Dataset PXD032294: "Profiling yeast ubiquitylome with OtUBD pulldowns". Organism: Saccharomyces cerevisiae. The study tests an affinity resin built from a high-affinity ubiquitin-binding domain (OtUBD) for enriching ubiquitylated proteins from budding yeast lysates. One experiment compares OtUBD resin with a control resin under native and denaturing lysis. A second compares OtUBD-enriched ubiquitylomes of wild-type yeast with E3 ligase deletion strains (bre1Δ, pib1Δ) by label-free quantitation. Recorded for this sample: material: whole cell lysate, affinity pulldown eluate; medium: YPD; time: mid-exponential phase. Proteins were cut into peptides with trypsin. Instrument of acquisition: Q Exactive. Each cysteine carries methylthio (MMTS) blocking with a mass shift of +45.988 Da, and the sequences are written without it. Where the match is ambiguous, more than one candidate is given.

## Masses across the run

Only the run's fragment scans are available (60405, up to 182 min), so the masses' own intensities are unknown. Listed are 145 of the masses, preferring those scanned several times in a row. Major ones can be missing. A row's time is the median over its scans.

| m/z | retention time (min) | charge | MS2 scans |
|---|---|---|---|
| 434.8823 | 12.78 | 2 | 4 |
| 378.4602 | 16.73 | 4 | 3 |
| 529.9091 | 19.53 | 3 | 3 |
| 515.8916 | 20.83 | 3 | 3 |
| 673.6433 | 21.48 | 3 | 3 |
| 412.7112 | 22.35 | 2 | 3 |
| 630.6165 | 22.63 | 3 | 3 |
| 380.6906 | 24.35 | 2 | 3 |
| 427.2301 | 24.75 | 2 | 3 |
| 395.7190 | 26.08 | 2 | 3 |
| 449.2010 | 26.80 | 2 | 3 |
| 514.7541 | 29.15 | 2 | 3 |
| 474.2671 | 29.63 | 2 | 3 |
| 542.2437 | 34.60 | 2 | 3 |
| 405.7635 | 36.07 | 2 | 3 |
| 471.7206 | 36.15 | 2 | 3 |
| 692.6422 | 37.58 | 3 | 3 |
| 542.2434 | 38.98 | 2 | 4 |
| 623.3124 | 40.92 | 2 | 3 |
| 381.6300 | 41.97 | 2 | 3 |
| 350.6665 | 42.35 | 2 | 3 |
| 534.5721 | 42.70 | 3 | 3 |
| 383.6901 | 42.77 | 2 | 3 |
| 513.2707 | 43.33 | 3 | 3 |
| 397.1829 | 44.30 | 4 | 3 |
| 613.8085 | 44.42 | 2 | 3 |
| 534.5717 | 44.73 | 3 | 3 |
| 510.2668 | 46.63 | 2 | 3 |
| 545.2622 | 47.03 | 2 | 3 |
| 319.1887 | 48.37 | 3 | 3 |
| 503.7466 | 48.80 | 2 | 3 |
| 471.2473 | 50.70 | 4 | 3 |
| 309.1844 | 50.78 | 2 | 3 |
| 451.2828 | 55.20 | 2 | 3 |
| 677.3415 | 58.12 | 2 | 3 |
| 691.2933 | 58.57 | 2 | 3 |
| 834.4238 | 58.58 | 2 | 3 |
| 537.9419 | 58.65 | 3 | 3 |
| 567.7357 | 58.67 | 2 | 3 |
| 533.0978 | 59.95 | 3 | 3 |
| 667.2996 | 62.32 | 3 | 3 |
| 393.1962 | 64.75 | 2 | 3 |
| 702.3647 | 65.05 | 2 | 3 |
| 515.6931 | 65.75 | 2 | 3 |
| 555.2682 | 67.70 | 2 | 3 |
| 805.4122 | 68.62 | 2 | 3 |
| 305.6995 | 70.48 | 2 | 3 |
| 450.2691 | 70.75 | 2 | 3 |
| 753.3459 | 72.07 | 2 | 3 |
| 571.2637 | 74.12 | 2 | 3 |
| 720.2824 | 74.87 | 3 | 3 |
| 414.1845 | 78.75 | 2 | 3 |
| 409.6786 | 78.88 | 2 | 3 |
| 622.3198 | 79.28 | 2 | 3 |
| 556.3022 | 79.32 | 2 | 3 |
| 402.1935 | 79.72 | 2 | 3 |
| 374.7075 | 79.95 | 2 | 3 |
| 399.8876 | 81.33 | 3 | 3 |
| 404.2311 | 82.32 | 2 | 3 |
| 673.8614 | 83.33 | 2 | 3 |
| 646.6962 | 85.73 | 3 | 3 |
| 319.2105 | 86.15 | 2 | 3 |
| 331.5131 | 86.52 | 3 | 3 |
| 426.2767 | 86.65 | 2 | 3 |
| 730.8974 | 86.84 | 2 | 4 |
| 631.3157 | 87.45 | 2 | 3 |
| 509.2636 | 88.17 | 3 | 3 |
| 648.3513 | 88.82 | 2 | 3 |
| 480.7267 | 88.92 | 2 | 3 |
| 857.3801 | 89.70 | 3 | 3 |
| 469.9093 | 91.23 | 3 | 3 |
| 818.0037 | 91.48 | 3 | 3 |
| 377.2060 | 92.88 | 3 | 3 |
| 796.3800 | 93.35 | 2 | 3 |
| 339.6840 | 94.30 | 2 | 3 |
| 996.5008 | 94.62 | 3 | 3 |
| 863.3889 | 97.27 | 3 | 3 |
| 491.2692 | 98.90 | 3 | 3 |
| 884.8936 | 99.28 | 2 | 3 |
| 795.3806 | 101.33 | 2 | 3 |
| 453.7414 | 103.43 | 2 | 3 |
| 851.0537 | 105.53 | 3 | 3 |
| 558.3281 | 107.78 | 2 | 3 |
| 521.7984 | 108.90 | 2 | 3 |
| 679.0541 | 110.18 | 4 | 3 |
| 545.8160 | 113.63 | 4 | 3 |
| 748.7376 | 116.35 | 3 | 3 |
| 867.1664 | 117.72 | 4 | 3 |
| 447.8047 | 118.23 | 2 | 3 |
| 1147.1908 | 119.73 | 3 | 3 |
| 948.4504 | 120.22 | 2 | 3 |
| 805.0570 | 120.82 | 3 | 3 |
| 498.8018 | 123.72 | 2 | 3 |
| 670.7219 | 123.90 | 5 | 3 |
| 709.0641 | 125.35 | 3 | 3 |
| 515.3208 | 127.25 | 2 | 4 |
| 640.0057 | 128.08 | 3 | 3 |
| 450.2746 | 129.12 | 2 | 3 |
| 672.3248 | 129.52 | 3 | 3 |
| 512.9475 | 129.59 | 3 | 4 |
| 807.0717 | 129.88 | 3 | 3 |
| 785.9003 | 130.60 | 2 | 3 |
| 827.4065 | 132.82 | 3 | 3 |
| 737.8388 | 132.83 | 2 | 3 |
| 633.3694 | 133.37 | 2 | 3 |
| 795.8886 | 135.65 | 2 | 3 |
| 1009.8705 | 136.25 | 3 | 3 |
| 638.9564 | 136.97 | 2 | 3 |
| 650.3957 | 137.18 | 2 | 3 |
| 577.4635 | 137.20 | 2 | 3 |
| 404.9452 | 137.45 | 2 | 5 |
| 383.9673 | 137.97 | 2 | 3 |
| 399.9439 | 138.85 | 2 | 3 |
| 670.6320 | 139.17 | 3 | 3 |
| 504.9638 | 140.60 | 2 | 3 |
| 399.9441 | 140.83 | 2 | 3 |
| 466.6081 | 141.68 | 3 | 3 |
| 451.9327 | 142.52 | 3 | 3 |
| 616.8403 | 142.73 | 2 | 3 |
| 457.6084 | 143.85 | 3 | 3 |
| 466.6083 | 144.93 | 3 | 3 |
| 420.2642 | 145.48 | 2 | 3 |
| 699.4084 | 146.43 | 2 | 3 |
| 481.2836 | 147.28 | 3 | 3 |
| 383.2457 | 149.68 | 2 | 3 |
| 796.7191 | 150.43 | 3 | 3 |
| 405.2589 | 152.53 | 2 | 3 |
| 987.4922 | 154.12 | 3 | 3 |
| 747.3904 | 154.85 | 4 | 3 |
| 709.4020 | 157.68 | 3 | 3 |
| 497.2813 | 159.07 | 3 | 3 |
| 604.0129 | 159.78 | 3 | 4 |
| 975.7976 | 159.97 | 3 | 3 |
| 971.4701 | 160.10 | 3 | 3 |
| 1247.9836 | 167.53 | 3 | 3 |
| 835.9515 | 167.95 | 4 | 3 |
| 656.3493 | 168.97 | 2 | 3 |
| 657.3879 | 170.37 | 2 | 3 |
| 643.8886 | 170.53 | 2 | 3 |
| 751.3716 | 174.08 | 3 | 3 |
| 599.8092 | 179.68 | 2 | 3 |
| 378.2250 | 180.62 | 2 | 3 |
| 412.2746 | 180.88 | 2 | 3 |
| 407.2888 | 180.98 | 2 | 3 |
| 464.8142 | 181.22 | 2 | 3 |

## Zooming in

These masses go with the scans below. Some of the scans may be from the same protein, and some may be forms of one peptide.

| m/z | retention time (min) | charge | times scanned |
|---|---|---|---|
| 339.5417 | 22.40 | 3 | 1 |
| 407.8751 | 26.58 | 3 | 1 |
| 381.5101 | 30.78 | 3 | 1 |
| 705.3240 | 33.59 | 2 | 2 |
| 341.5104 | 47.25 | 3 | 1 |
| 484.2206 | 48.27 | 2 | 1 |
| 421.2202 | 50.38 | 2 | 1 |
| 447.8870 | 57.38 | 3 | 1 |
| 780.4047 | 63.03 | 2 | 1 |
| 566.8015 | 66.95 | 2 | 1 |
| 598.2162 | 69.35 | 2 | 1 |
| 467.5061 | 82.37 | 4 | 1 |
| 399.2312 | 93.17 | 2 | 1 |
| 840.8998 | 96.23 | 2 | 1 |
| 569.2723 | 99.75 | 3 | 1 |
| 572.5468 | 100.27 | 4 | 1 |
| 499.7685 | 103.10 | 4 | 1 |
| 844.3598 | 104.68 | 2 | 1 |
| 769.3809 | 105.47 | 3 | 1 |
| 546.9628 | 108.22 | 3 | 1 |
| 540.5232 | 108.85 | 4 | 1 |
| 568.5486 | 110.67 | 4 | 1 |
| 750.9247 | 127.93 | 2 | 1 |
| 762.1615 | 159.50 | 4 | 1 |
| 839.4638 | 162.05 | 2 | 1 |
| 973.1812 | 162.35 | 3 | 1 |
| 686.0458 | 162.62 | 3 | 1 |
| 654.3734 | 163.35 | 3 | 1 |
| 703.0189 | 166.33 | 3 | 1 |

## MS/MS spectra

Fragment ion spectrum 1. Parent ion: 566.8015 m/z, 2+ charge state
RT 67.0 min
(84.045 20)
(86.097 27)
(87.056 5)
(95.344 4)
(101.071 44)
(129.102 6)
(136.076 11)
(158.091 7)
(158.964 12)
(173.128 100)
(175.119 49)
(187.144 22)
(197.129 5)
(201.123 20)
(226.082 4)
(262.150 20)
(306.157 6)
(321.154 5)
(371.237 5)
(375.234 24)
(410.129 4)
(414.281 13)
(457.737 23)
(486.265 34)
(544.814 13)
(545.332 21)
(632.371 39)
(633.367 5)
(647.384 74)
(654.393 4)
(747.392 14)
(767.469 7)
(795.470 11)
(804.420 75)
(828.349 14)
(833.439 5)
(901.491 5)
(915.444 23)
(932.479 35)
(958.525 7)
Matched peaks:
- imm(Q-NH3), 84.05
- imm(L/I), 86.10
- imm(Q), 101.07
- y1-NH3, 158.09
- a2, 173.13
- y1, 175.12
- b2, 201.12
- y2, 262.15
- y3, 375.23
- y9-H2O^2+, 457.74
- y6, 632.37
- y7, 747.39
- y8, 804.42
- y9-NH3, 915.44
- y9, 932.48
Possible identities: {"SLQGDSGLISR": 0.99}

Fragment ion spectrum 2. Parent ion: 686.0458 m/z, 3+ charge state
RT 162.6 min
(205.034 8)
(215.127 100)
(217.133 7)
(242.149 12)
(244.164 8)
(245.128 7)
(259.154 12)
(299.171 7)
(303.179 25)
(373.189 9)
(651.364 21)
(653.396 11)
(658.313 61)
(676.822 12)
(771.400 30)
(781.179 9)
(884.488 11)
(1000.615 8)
Matched peaks:
- b2, 242.15
- int QIG, 299.17
- int PFQ, 373.19
- b6, 653.40
- y5, 658.31
- y6, 771.40
- y7, 884.49
Possible identities: {"IQIGQIPFQFILPEQER": 0.90}

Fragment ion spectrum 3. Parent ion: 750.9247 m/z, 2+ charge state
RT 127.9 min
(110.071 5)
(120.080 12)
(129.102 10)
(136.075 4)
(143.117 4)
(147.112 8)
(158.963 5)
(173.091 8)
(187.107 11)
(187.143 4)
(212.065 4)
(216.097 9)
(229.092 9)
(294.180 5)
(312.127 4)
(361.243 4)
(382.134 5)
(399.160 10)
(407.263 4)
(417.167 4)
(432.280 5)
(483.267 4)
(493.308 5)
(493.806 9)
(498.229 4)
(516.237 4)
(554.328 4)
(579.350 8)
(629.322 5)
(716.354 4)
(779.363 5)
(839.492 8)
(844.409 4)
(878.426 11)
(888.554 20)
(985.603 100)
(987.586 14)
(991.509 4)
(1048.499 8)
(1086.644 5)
Matched peaks:
- imm(F), 120.08
- y1-H2O, 129.10
- y1, 147.11
- int AT, 173.09
- b2, 187.11
- int NT, 216.10
- int NN, 229.09
- int PPV, 294.18
- y3, 361.24
- int PPVL, 407.26
- y4, 432.28
- y9^2+, 493.31
- b5-H2O, 498.23
- b5, 516.24
- int PPVLF, 554.33
- y5, 579.35
- y8, 888.55
- y9, 985.60
- y10, 1086.64
Possible identities: {"VSNNTPPVLFATLK": 0.99}

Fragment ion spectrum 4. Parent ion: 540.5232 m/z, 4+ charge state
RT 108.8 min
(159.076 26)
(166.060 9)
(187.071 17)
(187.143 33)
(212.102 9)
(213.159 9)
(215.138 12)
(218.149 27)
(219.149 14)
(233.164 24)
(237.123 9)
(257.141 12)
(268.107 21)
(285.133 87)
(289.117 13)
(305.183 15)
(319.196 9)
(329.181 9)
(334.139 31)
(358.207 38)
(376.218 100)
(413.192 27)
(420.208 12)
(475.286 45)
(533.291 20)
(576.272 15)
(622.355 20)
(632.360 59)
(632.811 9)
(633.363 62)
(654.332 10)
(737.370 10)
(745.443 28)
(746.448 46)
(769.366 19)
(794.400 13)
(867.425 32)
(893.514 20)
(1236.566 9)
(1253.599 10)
Matched peaks:
- int TG, 159.08
- int LT-CO, 187.14
- int LT, 215.14
- y2, 218.15
- a2, 257.14
- b2, 285.13
- y3, 319.20
- int VGTA, 329.18
- y4-H2O, 358.21
- y4, 376.22
- b3, 413.19
- y5, 475.29
- b10^2+, 576.27
- y6, 622.36
- b11^2+, 632.81
- b6, 654.33
- b14^2+, 769.37
- y8, 794.40
Possible identities: {"FHQAGINVHM[Oxidation]LTGDFVGTAK": 0.99}

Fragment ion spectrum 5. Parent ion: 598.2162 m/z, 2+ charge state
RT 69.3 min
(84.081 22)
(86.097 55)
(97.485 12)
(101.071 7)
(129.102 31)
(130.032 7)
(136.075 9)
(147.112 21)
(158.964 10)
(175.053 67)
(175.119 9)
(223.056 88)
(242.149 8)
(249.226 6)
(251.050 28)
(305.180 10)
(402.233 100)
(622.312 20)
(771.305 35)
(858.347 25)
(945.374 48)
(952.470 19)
Matched peaks:
- imm(K-NH3), 84.08
- y1-H2O, 129.10
- imm(Y), 136.08
- y1, 147.11
- a2, 223.06
- b2, 251.05
- y3, 305.18
- y4, 402.23
- y6, 622.31
- y7, 771.31
- y8, 858.35
- y9, 945.37
Possible identities: {"TCSSCGYPSAK": 0.99}

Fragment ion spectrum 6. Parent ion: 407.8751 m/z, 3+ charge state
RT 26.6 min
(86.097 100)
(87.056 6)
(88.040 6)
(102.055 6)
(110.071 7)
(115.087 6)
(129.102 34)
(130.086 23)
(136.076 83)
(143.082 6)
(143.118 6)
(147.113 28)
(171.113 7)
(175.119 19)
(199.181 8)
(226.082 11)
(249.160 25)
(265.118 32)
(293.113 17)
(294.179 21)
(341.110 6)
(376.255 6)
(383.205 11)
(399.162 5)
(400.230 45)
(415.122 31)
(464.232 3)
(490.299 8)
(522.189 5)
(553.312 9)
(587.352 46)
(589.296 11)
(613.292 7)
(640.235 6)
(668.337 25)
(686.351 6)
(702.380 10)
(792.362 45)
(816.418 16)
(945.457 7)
Matched peaks:
- imm(L/I), 86.10
- imm(N), 87.06
- imm(D), 88.04
- imm(E), 102.06
- y1-H2O, 129.10
- y1-NH3, 130.09
- imm(Y), 136.08
- y1, 147.11
- a2, 249.16
- int YE-CO, 265.12
- int YE, 293.11
- y5^2+, 294.18
- y3, 376.26
- y8-H2O^2+, 464.23
- y4, 490.30
- y5, 587.35
- y6, 702.38
- y7, 816.42
- y8, 945.46
Possible identities: {"IYENDPNTKK": 0.99}

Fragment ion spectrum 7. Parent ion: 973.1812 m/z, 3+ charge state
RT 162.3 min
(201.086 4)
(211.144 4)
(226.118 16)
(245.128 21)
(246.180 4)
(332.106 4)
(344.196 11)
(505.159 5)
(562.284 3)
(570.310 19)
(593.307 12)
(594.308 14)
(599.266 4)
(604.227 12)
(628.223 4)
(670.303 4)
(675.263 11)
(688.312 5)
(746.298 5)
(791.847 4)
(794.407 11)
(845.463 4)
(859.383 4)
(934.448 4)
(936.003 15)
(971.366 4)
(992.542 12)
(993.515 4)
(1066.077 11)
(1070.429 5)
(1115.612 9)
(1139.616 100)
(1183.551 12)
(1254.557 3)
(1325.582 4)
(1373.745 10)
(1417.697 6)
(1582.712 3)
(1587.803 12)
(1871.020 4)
Matched peaks:
- int AE, 201.09
- b3-H2O, 226.12
- y2, 246.18
- int ESD, 332.11
- y11^2+, 570.31
- b7-H2O, 670.30
- b7, 688.31
- y15^2+, 794.41
- b9, 934.45
- y18^2+, 936.00
- y19^2+, 992.54
- y20^2+, 1066.08
- y21^2+, 1115.61
- y11, 1139.62
- y13, 1417.70
- y15, 1587.80
Possible identities: {"ATAESDLVFLGLIGIYDPPRNETAGAVK": 0.90}

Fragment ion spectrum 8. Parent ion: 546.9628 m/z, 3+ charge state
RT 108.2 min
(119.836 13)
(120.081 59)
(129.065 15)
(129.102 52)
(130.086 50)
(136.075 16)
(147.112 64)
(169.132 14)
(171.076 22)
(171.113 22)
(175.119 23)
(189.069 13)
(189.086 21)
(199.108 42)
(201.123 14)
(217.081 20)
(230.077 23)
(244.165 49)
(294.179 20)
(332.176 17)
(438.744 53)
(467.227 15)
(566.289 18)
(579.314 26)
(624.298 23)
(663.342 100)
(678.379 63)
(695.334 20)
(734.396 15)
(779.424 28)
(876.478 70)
Matched peaks:
- imm(Y), 136.08
- y1, 175.12
- b5-H2O^2+, 294.18
- y5^2+, 332.18
- y3, 467.23
- y4, 566.29
- y5, 663.34
- b6, 734.40
Possible identities: {"KVYTLEEIPVEYR": 0.90}

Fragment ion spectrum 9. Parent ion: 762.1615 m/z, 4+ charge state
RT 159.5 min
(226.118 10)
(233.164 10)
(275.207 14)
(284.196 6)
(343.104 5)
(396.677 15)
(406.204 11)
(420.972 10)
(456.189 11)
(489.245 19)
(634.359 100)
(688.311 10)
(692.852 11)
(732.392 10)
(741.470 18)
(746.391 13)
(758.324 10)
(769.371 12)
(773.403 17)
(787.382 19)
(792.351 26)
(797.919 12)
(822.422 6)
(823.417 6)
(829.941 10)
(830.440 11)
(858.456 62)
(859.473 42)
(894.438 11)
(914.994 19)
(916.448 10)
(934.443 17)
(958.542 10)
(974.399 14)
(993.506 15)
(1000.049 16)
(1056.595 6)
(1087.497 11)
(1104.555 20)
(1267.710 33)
Against scan 7, the neutral mass is about 128.10 Da heavier. Shared peaks include scan 7's b7 and b9. Moved by the same mass, divided by the ion's charge: scan 7's y11 to 1267.71 (y12 here), y11^2+ to 634.36 (y12^2+ here), y15^2+ to 858.46 (y16^2+ here), y18^2+ to 1000.05 (y19^2+ here), y19^2+ to 1056.60 (y20^2+ here).
Matched peaks:
- b3-H2O, 226.12
- y2, 275.21
- int LGL, 284.20
- y12^2+, 634.36
- b7, 688.31
- b8-H2O, 769.37
- y14^2+, 773.40
- b8, 787.38
- y15^2+, 829.94
- y15^2+ isotope, 830.44
- y16^2+, 858.46
- y17^2+, 914.99
- b9-H2O, 916.45
- b9, 934.44
- y19^2+, 1000.05
- y20^2+, 1056.60
- b11, 1104.56
- y12, 1267.71
Possible identities: {"ATAESDLVFLGLIGIYDPPRNETAGAVKK": 0.90}
Probable co-eluting peptide: HDNPFFTDLNQVLIEDELK (3+, m/z 763.05): y6 746.39, b6 758.32, y7 859.47, y8 958.54, b8 974.40

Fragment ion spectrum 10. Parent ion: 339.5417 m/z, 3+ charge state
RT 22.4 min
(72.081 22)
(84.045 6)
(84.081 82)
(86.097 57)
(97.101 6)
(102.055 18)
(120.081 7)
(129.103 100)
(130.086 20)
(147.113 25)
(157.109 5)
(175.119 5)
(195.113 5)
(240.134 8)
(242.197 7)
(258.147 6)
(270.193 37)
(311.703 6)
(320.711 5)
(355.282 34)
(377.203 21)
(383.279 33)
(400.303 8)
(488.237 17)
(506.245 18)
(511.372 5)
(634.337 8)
Matched peaks:
- imm(E-H2O), 84.05
- imm(K-NH3), 84.08
- imm(L/I), 86.10
- imm(E), 102.06
- y1-H2O, 129.10
- y1-NH3, 130.09
- y1, 147.11
- a2, 242.20
- y2-H2O, 258.15
- b2, 270.19
- b5-H2O^2+, 311.70
- b5^2+, 320.71
- a3, 355.28
- y3, 377.20
- b3, 383.28
- y4-H2O, 488.24
- y4, 506.25
- b4, 511.37
- y5, 634.34
Possible identities: {"RIIKETEK": 0.99}

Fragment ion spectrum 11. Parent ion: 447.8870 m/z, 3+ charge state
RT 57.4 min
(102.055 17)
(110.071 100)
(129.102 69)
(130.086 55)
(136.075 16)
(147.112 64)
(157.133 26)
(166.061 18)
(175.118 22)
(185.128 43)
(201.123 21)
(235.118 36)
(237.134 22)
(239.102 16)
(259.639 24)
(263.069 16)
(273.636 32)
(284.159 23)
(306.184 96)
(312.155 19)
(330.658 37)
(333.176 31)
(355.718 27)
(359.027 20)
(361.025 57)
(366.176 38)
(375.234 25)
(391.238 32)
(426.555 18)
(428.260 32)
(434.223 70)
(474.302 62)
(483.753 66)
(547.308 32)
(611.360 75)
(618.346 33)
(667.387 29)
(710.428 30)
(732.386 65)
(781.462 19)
Matched peaks:
- imm(E), 102.06
- imm(H), 110.07
- y1-H2O, 129.10
- y1-NH3, 130.09
- y1, 147.11
- b2, 263.07
- b3-CH4SO, 312.16
- y3, 333.18
- precursor-CH4SO^3+, 426.56
- y4, 434.22
- y9^2+, 483.75
- y5, 547.31
- y6, 618.35
- y7, 732.39
Possible identities: {"M[Oxidation]DLPHNALTGEK": 0.99}

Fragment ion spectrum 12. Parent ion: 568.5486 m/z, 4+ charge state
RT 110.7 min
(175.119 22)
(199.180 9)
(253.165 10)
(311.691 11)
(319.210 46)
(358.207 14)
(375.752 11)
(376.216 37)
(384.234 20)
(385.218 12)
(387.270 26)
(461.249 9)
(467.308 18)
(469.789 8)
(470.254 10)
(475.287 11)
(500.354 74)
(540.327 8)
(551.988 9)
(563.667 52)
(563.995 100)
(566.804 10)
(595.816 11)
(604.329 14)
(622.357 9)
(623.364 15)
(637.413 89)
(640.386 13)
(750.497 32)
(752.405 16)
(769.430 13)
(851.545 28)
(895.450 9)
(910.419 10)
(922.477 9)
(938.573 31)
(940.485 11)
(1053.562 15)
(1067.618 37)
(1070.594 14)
Relative to scan 4, this peptide measures about 112.10 Da heavier. The peaks in common include scan 4's y4, y5 and y6.
Matched peaks:
- y4-H2O, 358.21
- y4, 376.22
- y5, 475.29
- b10^2+, 566.80
- y6, 622.36
- y9, 895.45
Possible identities: {"KFHQAGINVHMLTGDFVGTAK": 0.90}

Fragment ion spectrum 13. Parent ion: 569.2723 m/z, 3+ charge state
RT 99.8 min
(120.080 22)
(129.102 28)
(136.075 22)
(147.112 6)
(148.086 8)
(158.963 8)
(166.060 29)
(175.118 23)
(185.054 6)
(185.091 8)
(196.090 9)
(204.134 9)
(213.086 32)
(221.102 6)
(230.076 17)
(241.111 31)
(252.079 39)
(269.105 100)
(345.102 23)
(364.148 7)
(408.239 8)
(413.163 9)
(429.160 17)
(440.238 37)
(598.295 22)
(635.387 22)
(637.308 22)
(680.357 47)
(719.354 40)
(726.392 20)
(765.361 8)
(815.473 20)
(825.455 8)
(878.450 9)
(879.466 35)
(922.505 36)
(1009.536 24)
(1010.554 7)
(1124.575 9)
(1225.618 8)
Matched peaks:
- imm(F), 120.08
- y1, 175.12
- int SP, 185.09
- int PD, 213.09
- a2, 241.11
- b2, 269.11
- int PDTD, 429.16
- y4, 598.30
- y12^2+, 719.35
- y5, 726.39
- y6, 825.46
- y7, 922.51
- y8, 1009.54
- y9, 1124.58
- y10, 1225.62
Possible identities: {"MHPDTDSPVKEFFR": 0.99}

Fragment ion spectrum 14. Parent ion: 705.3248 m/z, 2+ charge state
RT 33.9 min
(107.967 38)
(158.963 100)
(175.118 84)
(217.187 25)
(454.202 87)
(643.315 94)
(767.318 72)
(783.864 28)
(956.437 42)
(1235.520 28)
Matched peaks:
- y1, 175.12
- b4, 454.20
- y5, 643.32
- y8, 956.44
- b11, 1235.52
Possible identities: {"[Gln->pyro-Glu]-QRGEPSEPQQDR": 0.90}

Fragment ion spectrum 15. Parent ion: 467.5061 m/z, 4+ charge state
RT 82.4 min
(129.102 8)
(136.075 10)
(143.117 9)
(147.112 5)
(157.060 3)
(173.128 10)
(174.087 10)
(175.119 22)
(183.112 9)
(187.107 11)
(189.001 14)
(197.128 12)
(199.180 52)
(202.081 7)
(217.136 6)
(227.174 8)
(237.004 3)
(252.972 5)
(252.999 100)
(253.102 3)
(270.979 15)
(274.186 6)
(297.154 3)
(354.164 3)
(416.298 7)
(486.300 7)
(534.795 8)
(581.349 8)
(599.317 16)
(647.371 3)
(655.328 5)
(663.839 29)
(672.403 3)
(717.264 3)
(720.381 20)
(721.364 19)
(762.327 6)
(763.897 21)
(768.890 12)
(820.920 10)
Matched peaks:
- y1, 175.12
- a2, 199.18
- b2, 227.17
- y8^2+, 534.80
- y9^2+, 599.32
- y10-NH3^2+, 655.33
- y10^2+, 663.84
- y11^2+, 720.38
- y12^2+, 763.90
- y13^2+, 820.92
Possible identities: {"LINSLEEHLREETKR": 0.99}

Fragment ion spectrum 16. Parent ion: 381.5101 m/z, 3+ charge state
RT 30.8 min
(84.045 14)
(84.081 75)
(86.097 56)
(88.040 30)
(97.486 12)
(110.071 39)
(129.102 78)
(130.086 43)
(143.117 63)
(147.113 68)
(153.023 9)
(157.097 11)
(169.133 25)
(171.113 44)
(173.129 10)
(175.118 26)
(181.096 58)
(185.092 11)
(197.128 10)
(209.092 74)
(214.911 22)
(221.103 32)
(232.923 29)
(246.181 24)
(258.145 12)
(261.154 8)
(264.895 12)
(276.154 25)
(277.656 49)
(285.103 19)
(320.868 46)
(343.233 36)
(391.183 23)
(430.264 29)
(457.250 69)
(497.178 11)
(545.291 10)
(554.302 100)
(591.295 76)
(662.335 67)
Matched peaks:
- imm(K-NH3), 84.08
- imm(D), 88.04
- imm(H), 110.07
- y1-H2O, 129.10
- y1-NH3, 130.09
- y1, 147.11
- b2-CH4SO, 221.10
- y2, 246.18
- b2, 285.10
- y3, 343.23
- y4, 430.26
- b4, 497.18
- y5, 545.29
Possible identities: {"M[Oxidation]HPDTDSPVK": 0.99}
Probable co-eluting peptide: VASIDEK (2+, m/z 381.21): b2 171.11, b3 258.15, y2 276.15, y3 391.18, y5 591.30, y6 662.34

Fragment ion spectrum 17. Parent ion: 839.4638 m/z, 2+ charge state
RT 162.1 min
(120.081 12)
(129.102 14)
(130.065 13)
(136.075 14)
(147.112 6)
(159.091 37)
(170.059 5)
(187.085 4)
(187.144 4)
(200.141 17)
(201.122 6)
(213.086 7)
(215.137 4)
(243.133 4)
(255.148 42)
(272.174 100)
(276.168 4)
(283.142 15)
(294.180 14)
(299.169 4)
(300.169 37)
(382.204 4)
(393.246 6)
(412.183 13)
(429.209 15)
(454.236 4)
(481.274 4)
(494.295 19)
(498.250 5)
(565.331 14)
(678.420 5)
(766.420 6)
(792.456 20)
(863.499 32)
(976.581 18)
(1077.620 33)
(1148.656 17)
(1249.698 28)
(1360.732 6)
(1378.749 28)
Matched peaks:
- imm(F), 120.08
- y1-H2O, 129.10
- y1, 147.11
- imm(W), 159.09
- int TL-CO, 187.14
- int TV, 201.12
- int TL, 215.14
- int LE, 243.13
- a2, 272.17
- y2-H2O, 276.17
- y2, 294.18
- int LAN, 299.17
- b2, 300.17
- y3, 393.25
- b3, 429.21
- y4, 494.30
- y5, 565.33
- y6, 678.42
- y7, 792.46
- y8, 863.50
- y9, 976.58
- y10, 1077.62
- y11, 1148.66
- y12, 1249.70
- y13-H2O, 1360.73
- y13, 1378.75
Possible identities: {"WLETATLANIATVFK": 0.99}

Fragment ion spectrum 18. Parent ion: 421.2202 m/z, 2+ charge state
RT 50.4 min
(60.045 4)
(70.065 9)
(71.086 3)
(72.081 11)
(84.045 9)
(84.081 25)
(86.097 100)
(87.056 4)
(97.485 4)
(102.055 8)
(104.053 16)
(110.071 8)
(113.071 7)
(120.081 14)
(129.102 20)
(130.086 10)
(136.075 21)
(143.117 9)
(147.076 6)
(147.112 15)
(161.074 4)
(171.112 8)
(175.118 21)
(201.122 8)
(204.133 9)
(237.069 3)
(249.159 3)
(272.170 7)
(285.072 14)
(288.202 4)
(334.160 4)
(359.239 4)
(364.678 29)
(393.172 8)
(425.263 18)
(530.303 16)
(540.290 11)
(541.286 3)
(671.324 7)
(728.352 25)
Matched peaks:
- imm(L/I), 86.10
- imm(M), 104.05
- imm(H), 110.07
- a2, 143.12
- b2, 171.11
- y1, 175.12
- y2, 288.20
- b6^2+, 334.16
- y6^2+, 364.68
- y3, 425.26
- y4, 540.29
- y5, 671.32
- y6, 728.35
Possible identities: {"LGMDHLR": 0.99}

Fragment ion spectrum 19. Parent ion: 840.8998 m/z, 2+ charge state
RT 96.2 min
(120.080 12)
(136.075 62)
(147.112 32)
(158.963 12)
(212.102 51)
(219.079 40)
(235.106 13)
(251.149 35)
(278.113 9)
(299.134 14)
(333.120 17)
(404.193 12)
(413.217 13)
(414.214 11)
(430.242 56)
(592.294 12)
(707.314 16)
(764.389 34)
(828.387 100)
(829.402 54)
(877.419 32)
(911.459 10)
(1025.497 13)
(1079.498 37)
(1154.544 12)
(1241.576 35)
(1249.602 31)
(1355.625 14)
Matched peaks:
- y1, 147.11
- b2, 219.08
- b3, 333.12
- y6, 592.29
- y7, 707.31
- y9, 877.42
- b11-CH4SO, 1025.50
- y11, 1079.50
- y13, 1249.60
Possible identities: {"M[Oxidation]ANVGIAMGIN[Deamidated]GSDVSK": 0.98}

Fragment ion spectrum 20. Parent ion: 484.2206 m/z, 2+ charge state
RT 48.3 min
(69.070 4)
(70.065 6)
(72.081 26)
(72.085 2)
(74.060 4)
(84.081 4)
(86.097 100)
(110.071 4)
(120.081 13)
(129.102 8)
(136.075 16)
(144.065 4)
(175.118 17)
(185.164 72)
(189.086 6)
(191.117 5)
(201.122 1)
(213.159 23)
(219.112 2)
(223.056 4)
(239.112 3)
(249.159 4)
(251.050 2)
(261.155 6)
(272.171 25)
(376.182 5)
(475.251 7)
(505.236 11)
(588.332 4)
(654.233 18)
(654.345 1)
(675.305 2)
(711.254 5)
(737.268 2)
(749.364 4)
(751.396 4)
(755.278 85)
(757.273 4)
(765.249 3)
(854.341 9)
Matched peaks:
- imm(V), 72.08
- imm(T), 74.06
- imm(L/I), 86.10
- y1, 175.12
- a2, 185.16
- int VT, 201.12
- b2, 213.16
- int TC-CO, 223.06
- int TC, 251.05
- y4, 505.24
- y5, 654.23
- y6-H2O, 737.27
- y6, 755.28
- y7, 854.34
Possible identities: {"IVTCSQDR": 0.99}

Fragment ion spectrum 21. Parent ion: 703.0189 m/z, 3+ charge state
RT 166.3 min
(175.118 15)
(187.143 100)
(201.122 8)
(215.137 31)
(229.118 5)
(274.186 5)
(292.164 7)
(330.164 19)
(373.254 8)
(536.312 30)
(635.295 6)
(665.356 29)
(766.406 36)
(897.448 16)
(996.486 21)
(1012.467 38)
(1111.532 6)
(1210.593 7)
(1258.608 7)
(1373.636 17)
Matched peaks:
- y1, 175.12
- a2, 187.14
- int LD-CO, 201.12
- b2, 215.14
- int LD, 229.12
- y2, 274.19
- int YK, 292.16
- b3, 330.16
- y3, 373.25
- y4, 536.31
- y5, 665.36
- y6, 766.41
- y7, 897.45
- y8, 1012.47
- y9, 1111.53
- b10, 1210.59
- y10, 1258.61
- y11, 1373.64
Possible identities: {"TLDLYKDFVDMTEYVVR": 0.99}

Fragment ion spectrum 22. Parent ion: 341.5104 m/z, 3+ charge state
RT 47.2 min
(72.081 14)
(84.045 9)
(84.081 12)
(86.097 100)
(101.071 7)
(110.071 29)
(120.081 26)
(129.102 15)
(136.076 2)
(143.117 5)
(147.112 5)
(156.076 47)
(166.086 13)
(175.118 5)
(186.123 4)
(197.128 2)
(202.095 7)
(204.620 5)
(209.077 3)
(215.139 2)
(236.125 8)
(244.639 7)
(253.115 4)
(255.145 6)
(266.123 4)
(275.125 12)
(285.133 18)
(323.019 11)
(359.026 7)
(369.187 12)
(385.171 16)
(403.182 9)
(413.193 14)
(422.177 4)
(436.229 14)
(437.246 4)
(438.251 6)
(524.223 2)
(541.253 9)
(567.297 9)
Matched peaks:
- imm(V), 72.08
- imm(Q-NH3), 84.05
- imm(L/I), 86.10
- imm(Q), 101.07
- imm(H), 110.07
- imm(F), 120.08
- y1, 156.08
- y2, 255.15
- int HQ, 266.12
- b2, 285.13
- y3, 369.19
- b3, 413.19
- b5-NH3, 524.22
- b5, 541.25
Possible identities: {"FHQAGINVH": 0.99}

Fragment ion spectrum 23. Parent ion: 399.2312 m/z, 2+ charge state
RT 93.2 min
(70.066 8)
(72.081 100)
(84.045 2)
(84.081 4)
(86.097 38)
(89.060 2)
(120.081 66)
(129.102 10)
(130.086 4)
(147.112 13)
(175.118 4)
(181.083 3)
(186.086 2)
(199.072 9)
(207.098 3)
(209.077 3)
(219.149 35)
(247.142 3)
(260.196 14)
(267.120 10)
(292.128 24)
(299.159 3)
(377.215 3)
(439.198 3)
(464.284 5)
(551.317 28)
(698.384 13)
Matched peaks:
- imm(V), 72.08
- imm(K-NH3), 84.08
- imm(L/I), 86.10
- imm(F), 120.08
- y1-H2O, 129.10
- y1-NH3, 130.09
- y1, 147.11
- a2, 219.15
- b2, 247.14
- y2, 260.20
- int FSG, 292.13
- int FSGF, 439.20
- y4, 464.28
- y5, 551.32
- y6, 698.38
Possible identities: {"VFSGFIK": 0.99}

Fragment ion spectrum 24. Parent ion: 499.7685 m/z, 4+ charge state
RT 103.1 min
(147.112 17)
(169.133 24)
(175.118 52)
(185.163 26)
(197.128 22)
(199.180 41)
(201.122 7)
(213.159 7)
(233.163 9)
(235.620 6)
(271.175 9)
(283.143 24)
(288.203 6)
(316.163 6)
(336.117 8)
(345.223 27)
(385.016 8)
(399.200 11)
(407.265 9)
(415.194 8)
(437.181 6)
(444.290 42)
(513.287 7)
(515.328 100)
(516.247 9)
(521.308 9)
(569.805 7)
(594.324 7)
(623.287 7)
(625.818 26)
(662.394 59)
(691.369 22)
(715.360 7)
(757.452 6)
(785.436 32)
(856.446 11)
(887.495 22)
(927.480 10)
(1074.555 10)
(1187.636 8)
Against scan 3, this peptide measures about 495.21 Da heavier. The peaks in common include scan 3's b5 and y1. Shifted by that mass: scan 3's y3 to 856.45 (y7 here), y4 to 927.48 (y8 here), y5 to 1074.56 (y9 here).
Matched peaks:
- y1, 147.11
- b3-H2O, 283.14
- y3, 399.20
- b4, 415.19
- b5, 516.25
- y10^2+, 594.32
- y7, 856.45
- y8, 927.48
- y9, 1074.56
- y10, 1187.64
Possible identities: {"VSNNTPPVLFATLKDHDK": 0.90}

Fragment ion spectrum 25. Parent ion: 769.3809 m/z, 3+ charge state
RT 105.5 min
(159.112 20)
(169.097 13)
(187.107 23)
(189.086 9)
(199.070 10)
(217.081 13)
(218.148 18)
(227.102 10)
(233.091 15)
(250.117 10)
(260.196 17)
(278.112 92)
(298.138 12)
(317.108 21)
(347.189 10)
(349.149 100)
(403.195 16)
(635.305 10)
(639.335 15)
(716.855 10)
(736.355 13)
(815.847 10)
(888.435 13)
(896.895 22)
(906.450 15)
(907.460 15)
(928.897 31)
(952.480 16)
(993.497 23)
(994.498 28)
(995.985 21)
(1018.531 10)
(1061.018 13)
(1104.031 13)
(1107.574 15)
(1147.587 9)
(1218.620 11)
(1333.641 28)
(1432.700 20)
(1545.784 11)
Matched peaks:
- a2, 159.11
- b2-H2O, 169.10
- b2, 187.11
- y2, 218.15
- b3-H2O, 298.14
- y3, 347.19
- y13^2+, 716.86
- y21^3+, 736.36
- y16^2+, 888.44
- y18^2+, 952.48
- y19^2+, 995.99
- y9, 1018.53
- y21^2+, 1104.03
- y10, 1147.59
- y11, 1218.62
- y12, 1333.64
- y13, 1432.70
- y14, 1545.78
Possible identities: {"VSESGATELVDAEKETALEEAK": 0.99}

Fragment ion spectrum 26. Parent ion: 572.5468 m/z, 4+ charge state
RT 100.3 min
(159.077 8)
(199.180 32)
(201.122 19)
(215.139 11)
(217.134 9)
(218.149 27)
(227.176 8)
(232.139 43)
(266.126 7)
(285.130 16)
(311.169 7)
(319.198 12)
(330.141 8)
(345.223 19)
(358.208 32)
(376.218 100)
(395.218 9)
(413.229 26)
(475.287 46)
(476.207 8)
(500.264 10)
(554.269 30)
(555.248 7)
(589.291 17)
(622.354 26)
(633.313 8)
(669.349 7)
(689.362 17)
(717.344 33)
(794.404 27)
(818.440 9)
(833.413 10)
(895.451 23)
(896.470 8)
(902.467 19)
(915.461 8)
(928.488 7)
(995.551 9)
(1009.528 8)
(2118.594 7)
Compared with scan 12, the neutral mass is about 15.99 Da heavier. Recurring here: that scan's y4, y5, y6 and y9.
Matched peaks:
- int TG, 159.08
- y2-NH3, 201.12
- int LT, 215.14
- y2, 218.15
- int HQ, 266.13
- y3, 319.20
- y4-H2O, 358.21
- y4, 376.22
- b3-H2O, 395.22
- b3, 413.23
- y5, 475.29
- y6, 622.35
- b6, 669.35
- y8, 794.40
- b15^2+, 833.41
- y9, 895.45
- b8, 896.47
- b9, 995.55
Possible identities: {"KFHQAGINVHM[Oxidation]LTGDFVGTAK": 0.99}

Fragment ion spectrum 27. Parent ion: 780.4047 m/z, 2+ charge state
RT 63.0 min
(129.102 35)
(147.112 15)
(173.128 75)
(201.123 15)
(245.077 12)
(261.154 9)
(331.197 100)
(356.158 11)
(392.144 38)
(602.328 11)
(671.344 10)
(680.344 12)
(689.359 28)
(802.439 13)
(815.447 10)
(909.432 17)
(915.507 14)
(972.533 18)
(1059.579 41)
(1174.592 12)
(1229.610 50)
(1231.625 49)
Against scan 1, this peptide measures about 427.21 Da heavier. Shared peaks include scan 1's b2. Moved by the same mass: scan 1's y1 to 602.33 (y5 here), y2 to 689.36 (y6 here), y3 to 802.44 (y7 here), y6 to 1059.58 (y10 here), y7 to 1174.59 (y11 here).
Matched peaks:
- y1-H2O, 129.10
- y1, 147.11
- a2, 173.13
- b2, 201.12
- y3, 331.20
- y5, 602.33
- y6-H2O, 671.34
- y13^2+, 680.34
- y6, 689.36
- y7, 802.44
- y10, 1059.58
- y11, 1174.59
- b12, 1229.61
- y12, 1231.63
Possible identities: {"SLQGDSGLISRDPSK": 0.99}

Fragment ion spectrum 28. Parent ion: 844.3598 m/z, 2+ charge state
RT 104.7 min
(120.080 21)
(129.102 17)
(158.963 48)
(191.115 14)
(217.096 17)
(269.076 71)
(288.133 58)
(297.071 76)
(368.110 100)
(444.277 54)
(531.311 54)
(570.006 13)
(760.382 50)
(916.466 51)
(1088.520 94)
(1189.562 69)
Matched peaks:
- imm(F), 120.08
- y1-H2O, 129.10
- a2, 269.08
- b2, 297.07
- b3, 368.11
- y4, 444.28
- y5, 531.31
- y7, 760.38
- y9, 916.47
- y11, 1088.52
- y12, 1189.56
Possible identities: {"FCAMTGDGVNDSPSLK": 0.99}

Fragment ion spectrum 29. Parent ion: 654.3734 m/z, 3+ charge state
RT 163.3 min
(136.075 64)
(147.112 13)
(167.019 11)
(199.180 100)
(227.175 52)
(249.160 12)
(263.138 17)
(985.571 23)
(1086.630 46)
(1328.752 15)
Matched peaks:
- imm(Y), 136.08
- y1, 147.11
- a2, 199.18
- b2, 227.18
- y8, 985.57
- y9, 1086.63
- y11, 1328.75
Possible identities: {"IIYTAAELTTIFNHIIK": 0.90}

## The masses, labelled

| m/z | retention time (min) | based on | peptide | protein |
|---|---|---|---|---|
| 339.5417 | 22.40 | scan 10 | RIIKETEK | UBC13 |
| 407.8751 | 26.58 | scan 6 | IYENDPNTKK | ERG3 |
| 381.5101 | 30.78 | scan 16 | M[Oxidation]HPDTDSPVK | ENA2 (or a close relative) |
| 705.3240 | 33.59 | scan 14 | [Gln->pyro-Glu]-QRGEPSEPQQDR | YAP1802 |
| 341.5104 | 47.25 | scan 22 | FHQAGINVH | ENA2 (or a close relative) |
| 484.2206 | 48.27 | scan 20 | IVTCSQDR | ARC40 |
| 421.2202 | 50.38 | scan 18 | LGMDHLR | YAP1802 |
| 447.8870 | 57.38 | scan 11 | M[Oxidation]DLPHNALTGEK | ENA2 (or a close relative) |
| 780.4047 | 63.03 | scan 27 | SLQGDSGLISRDPSK | ENA2 (or a close relative) |
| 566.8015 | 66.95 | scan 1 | SLQGDSGLISR | ENA2 (or a close relative) |
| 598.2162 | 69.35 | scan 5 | TCSSCGYPSAK | RPL37B |
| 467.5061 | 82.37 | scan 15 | LINSLEEHLREETKR | YAP1802 |
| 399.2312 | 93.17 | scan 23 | VFSGFIK | ARC40 |
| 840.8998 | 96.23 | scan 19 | M[Oxidation]ANVGIAMGIN[Deamidated]GSDVSK | ENA2 (or a close relative) |
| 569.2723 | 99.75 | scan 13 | MHPDTDSPVKEFFR | ENA2 (or a close relative) |
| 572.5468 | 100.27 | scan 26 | KFHQAGINVHM[Oxidation]LTGDFVGTAK | ENA2 (or a close relative) |
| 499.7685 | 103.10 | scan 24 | VSNNTPPVLFATLKDHDK | ARC40 |
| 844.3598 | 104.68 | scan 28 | FCAMTGDGVNDSPSLK | ENA2 (or a close relative) |
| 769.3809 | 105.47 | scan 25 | VSESGATELVDAEKETALEEAK | TIM54 |
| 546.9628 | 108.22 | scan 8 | KVYTLEEIPVEYR | FHL1 |
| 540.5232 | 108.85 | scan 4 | FHQAGINVHM[Oxidation]LTGDFVGTAK | ENA2 (or a close relative) |
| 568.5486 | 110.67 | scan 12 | KFHQAGINVHMLTGDFVGTAK | ENA2 (or a close relative) |
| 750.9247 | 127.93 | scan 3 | VSNNTPPVLFATLK | ARC40 |
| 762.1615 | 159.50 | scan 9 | ATAESDLVFLGLIGIYDPPRNETAGAVKK | ENA2 (or a close relative) |
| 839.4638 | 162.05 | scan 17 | WLETATLANIATVFK | ENA2 (or a close relative) |
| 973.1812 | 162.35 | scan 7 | ATAESDLVFLGLIGIYDPPRNETAGAVK | ENA2 (or a close relative) |
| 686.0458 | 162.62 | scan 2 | IQIGQIPFQFILPEQER | FHL1 |
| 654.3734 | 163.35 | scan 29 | IIYTAAELTTIFNHIIK | YAT2 |
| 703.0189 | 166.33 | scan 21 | TLDLYKDFVDMTEYVVR | YAP1802 |

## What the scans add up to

- Scans 1, 4, 7, 9, 11, 12, 13, 16, 17, 19, 22, 26, 27 and 28: 13 peptides of Sodium/potassium exporting P-type ATPase 2 (ENA2, Q01896). These scans cover residues 239-253, 454-468, 493-504, 633-681, 751-783 and 971-984 of its 1091 residues. Each could also come from a close relative.
- Scans 2 and 8: 2 peptides of Pre-rRNA-processing protein FHL1 (FHL1, P39521). These scans cover residues 371-387 and 447-459 of its 936 residues.
- Scans 3, 20, 23 and 24: 4 peptides of Actin-related protein 2/3 complex subunit 1 (ARC40, P38328). These scans cover residues 47-64, 77-84 and 179-185 of its 384 residues.
- Scans 14, 15, 18 and 21: 4 peptides of Clathrin coat assembly protein AP180B (YAP1802, P53309). These scans cover residues 123-129, 217-233 and 255-281 of its 568 residues.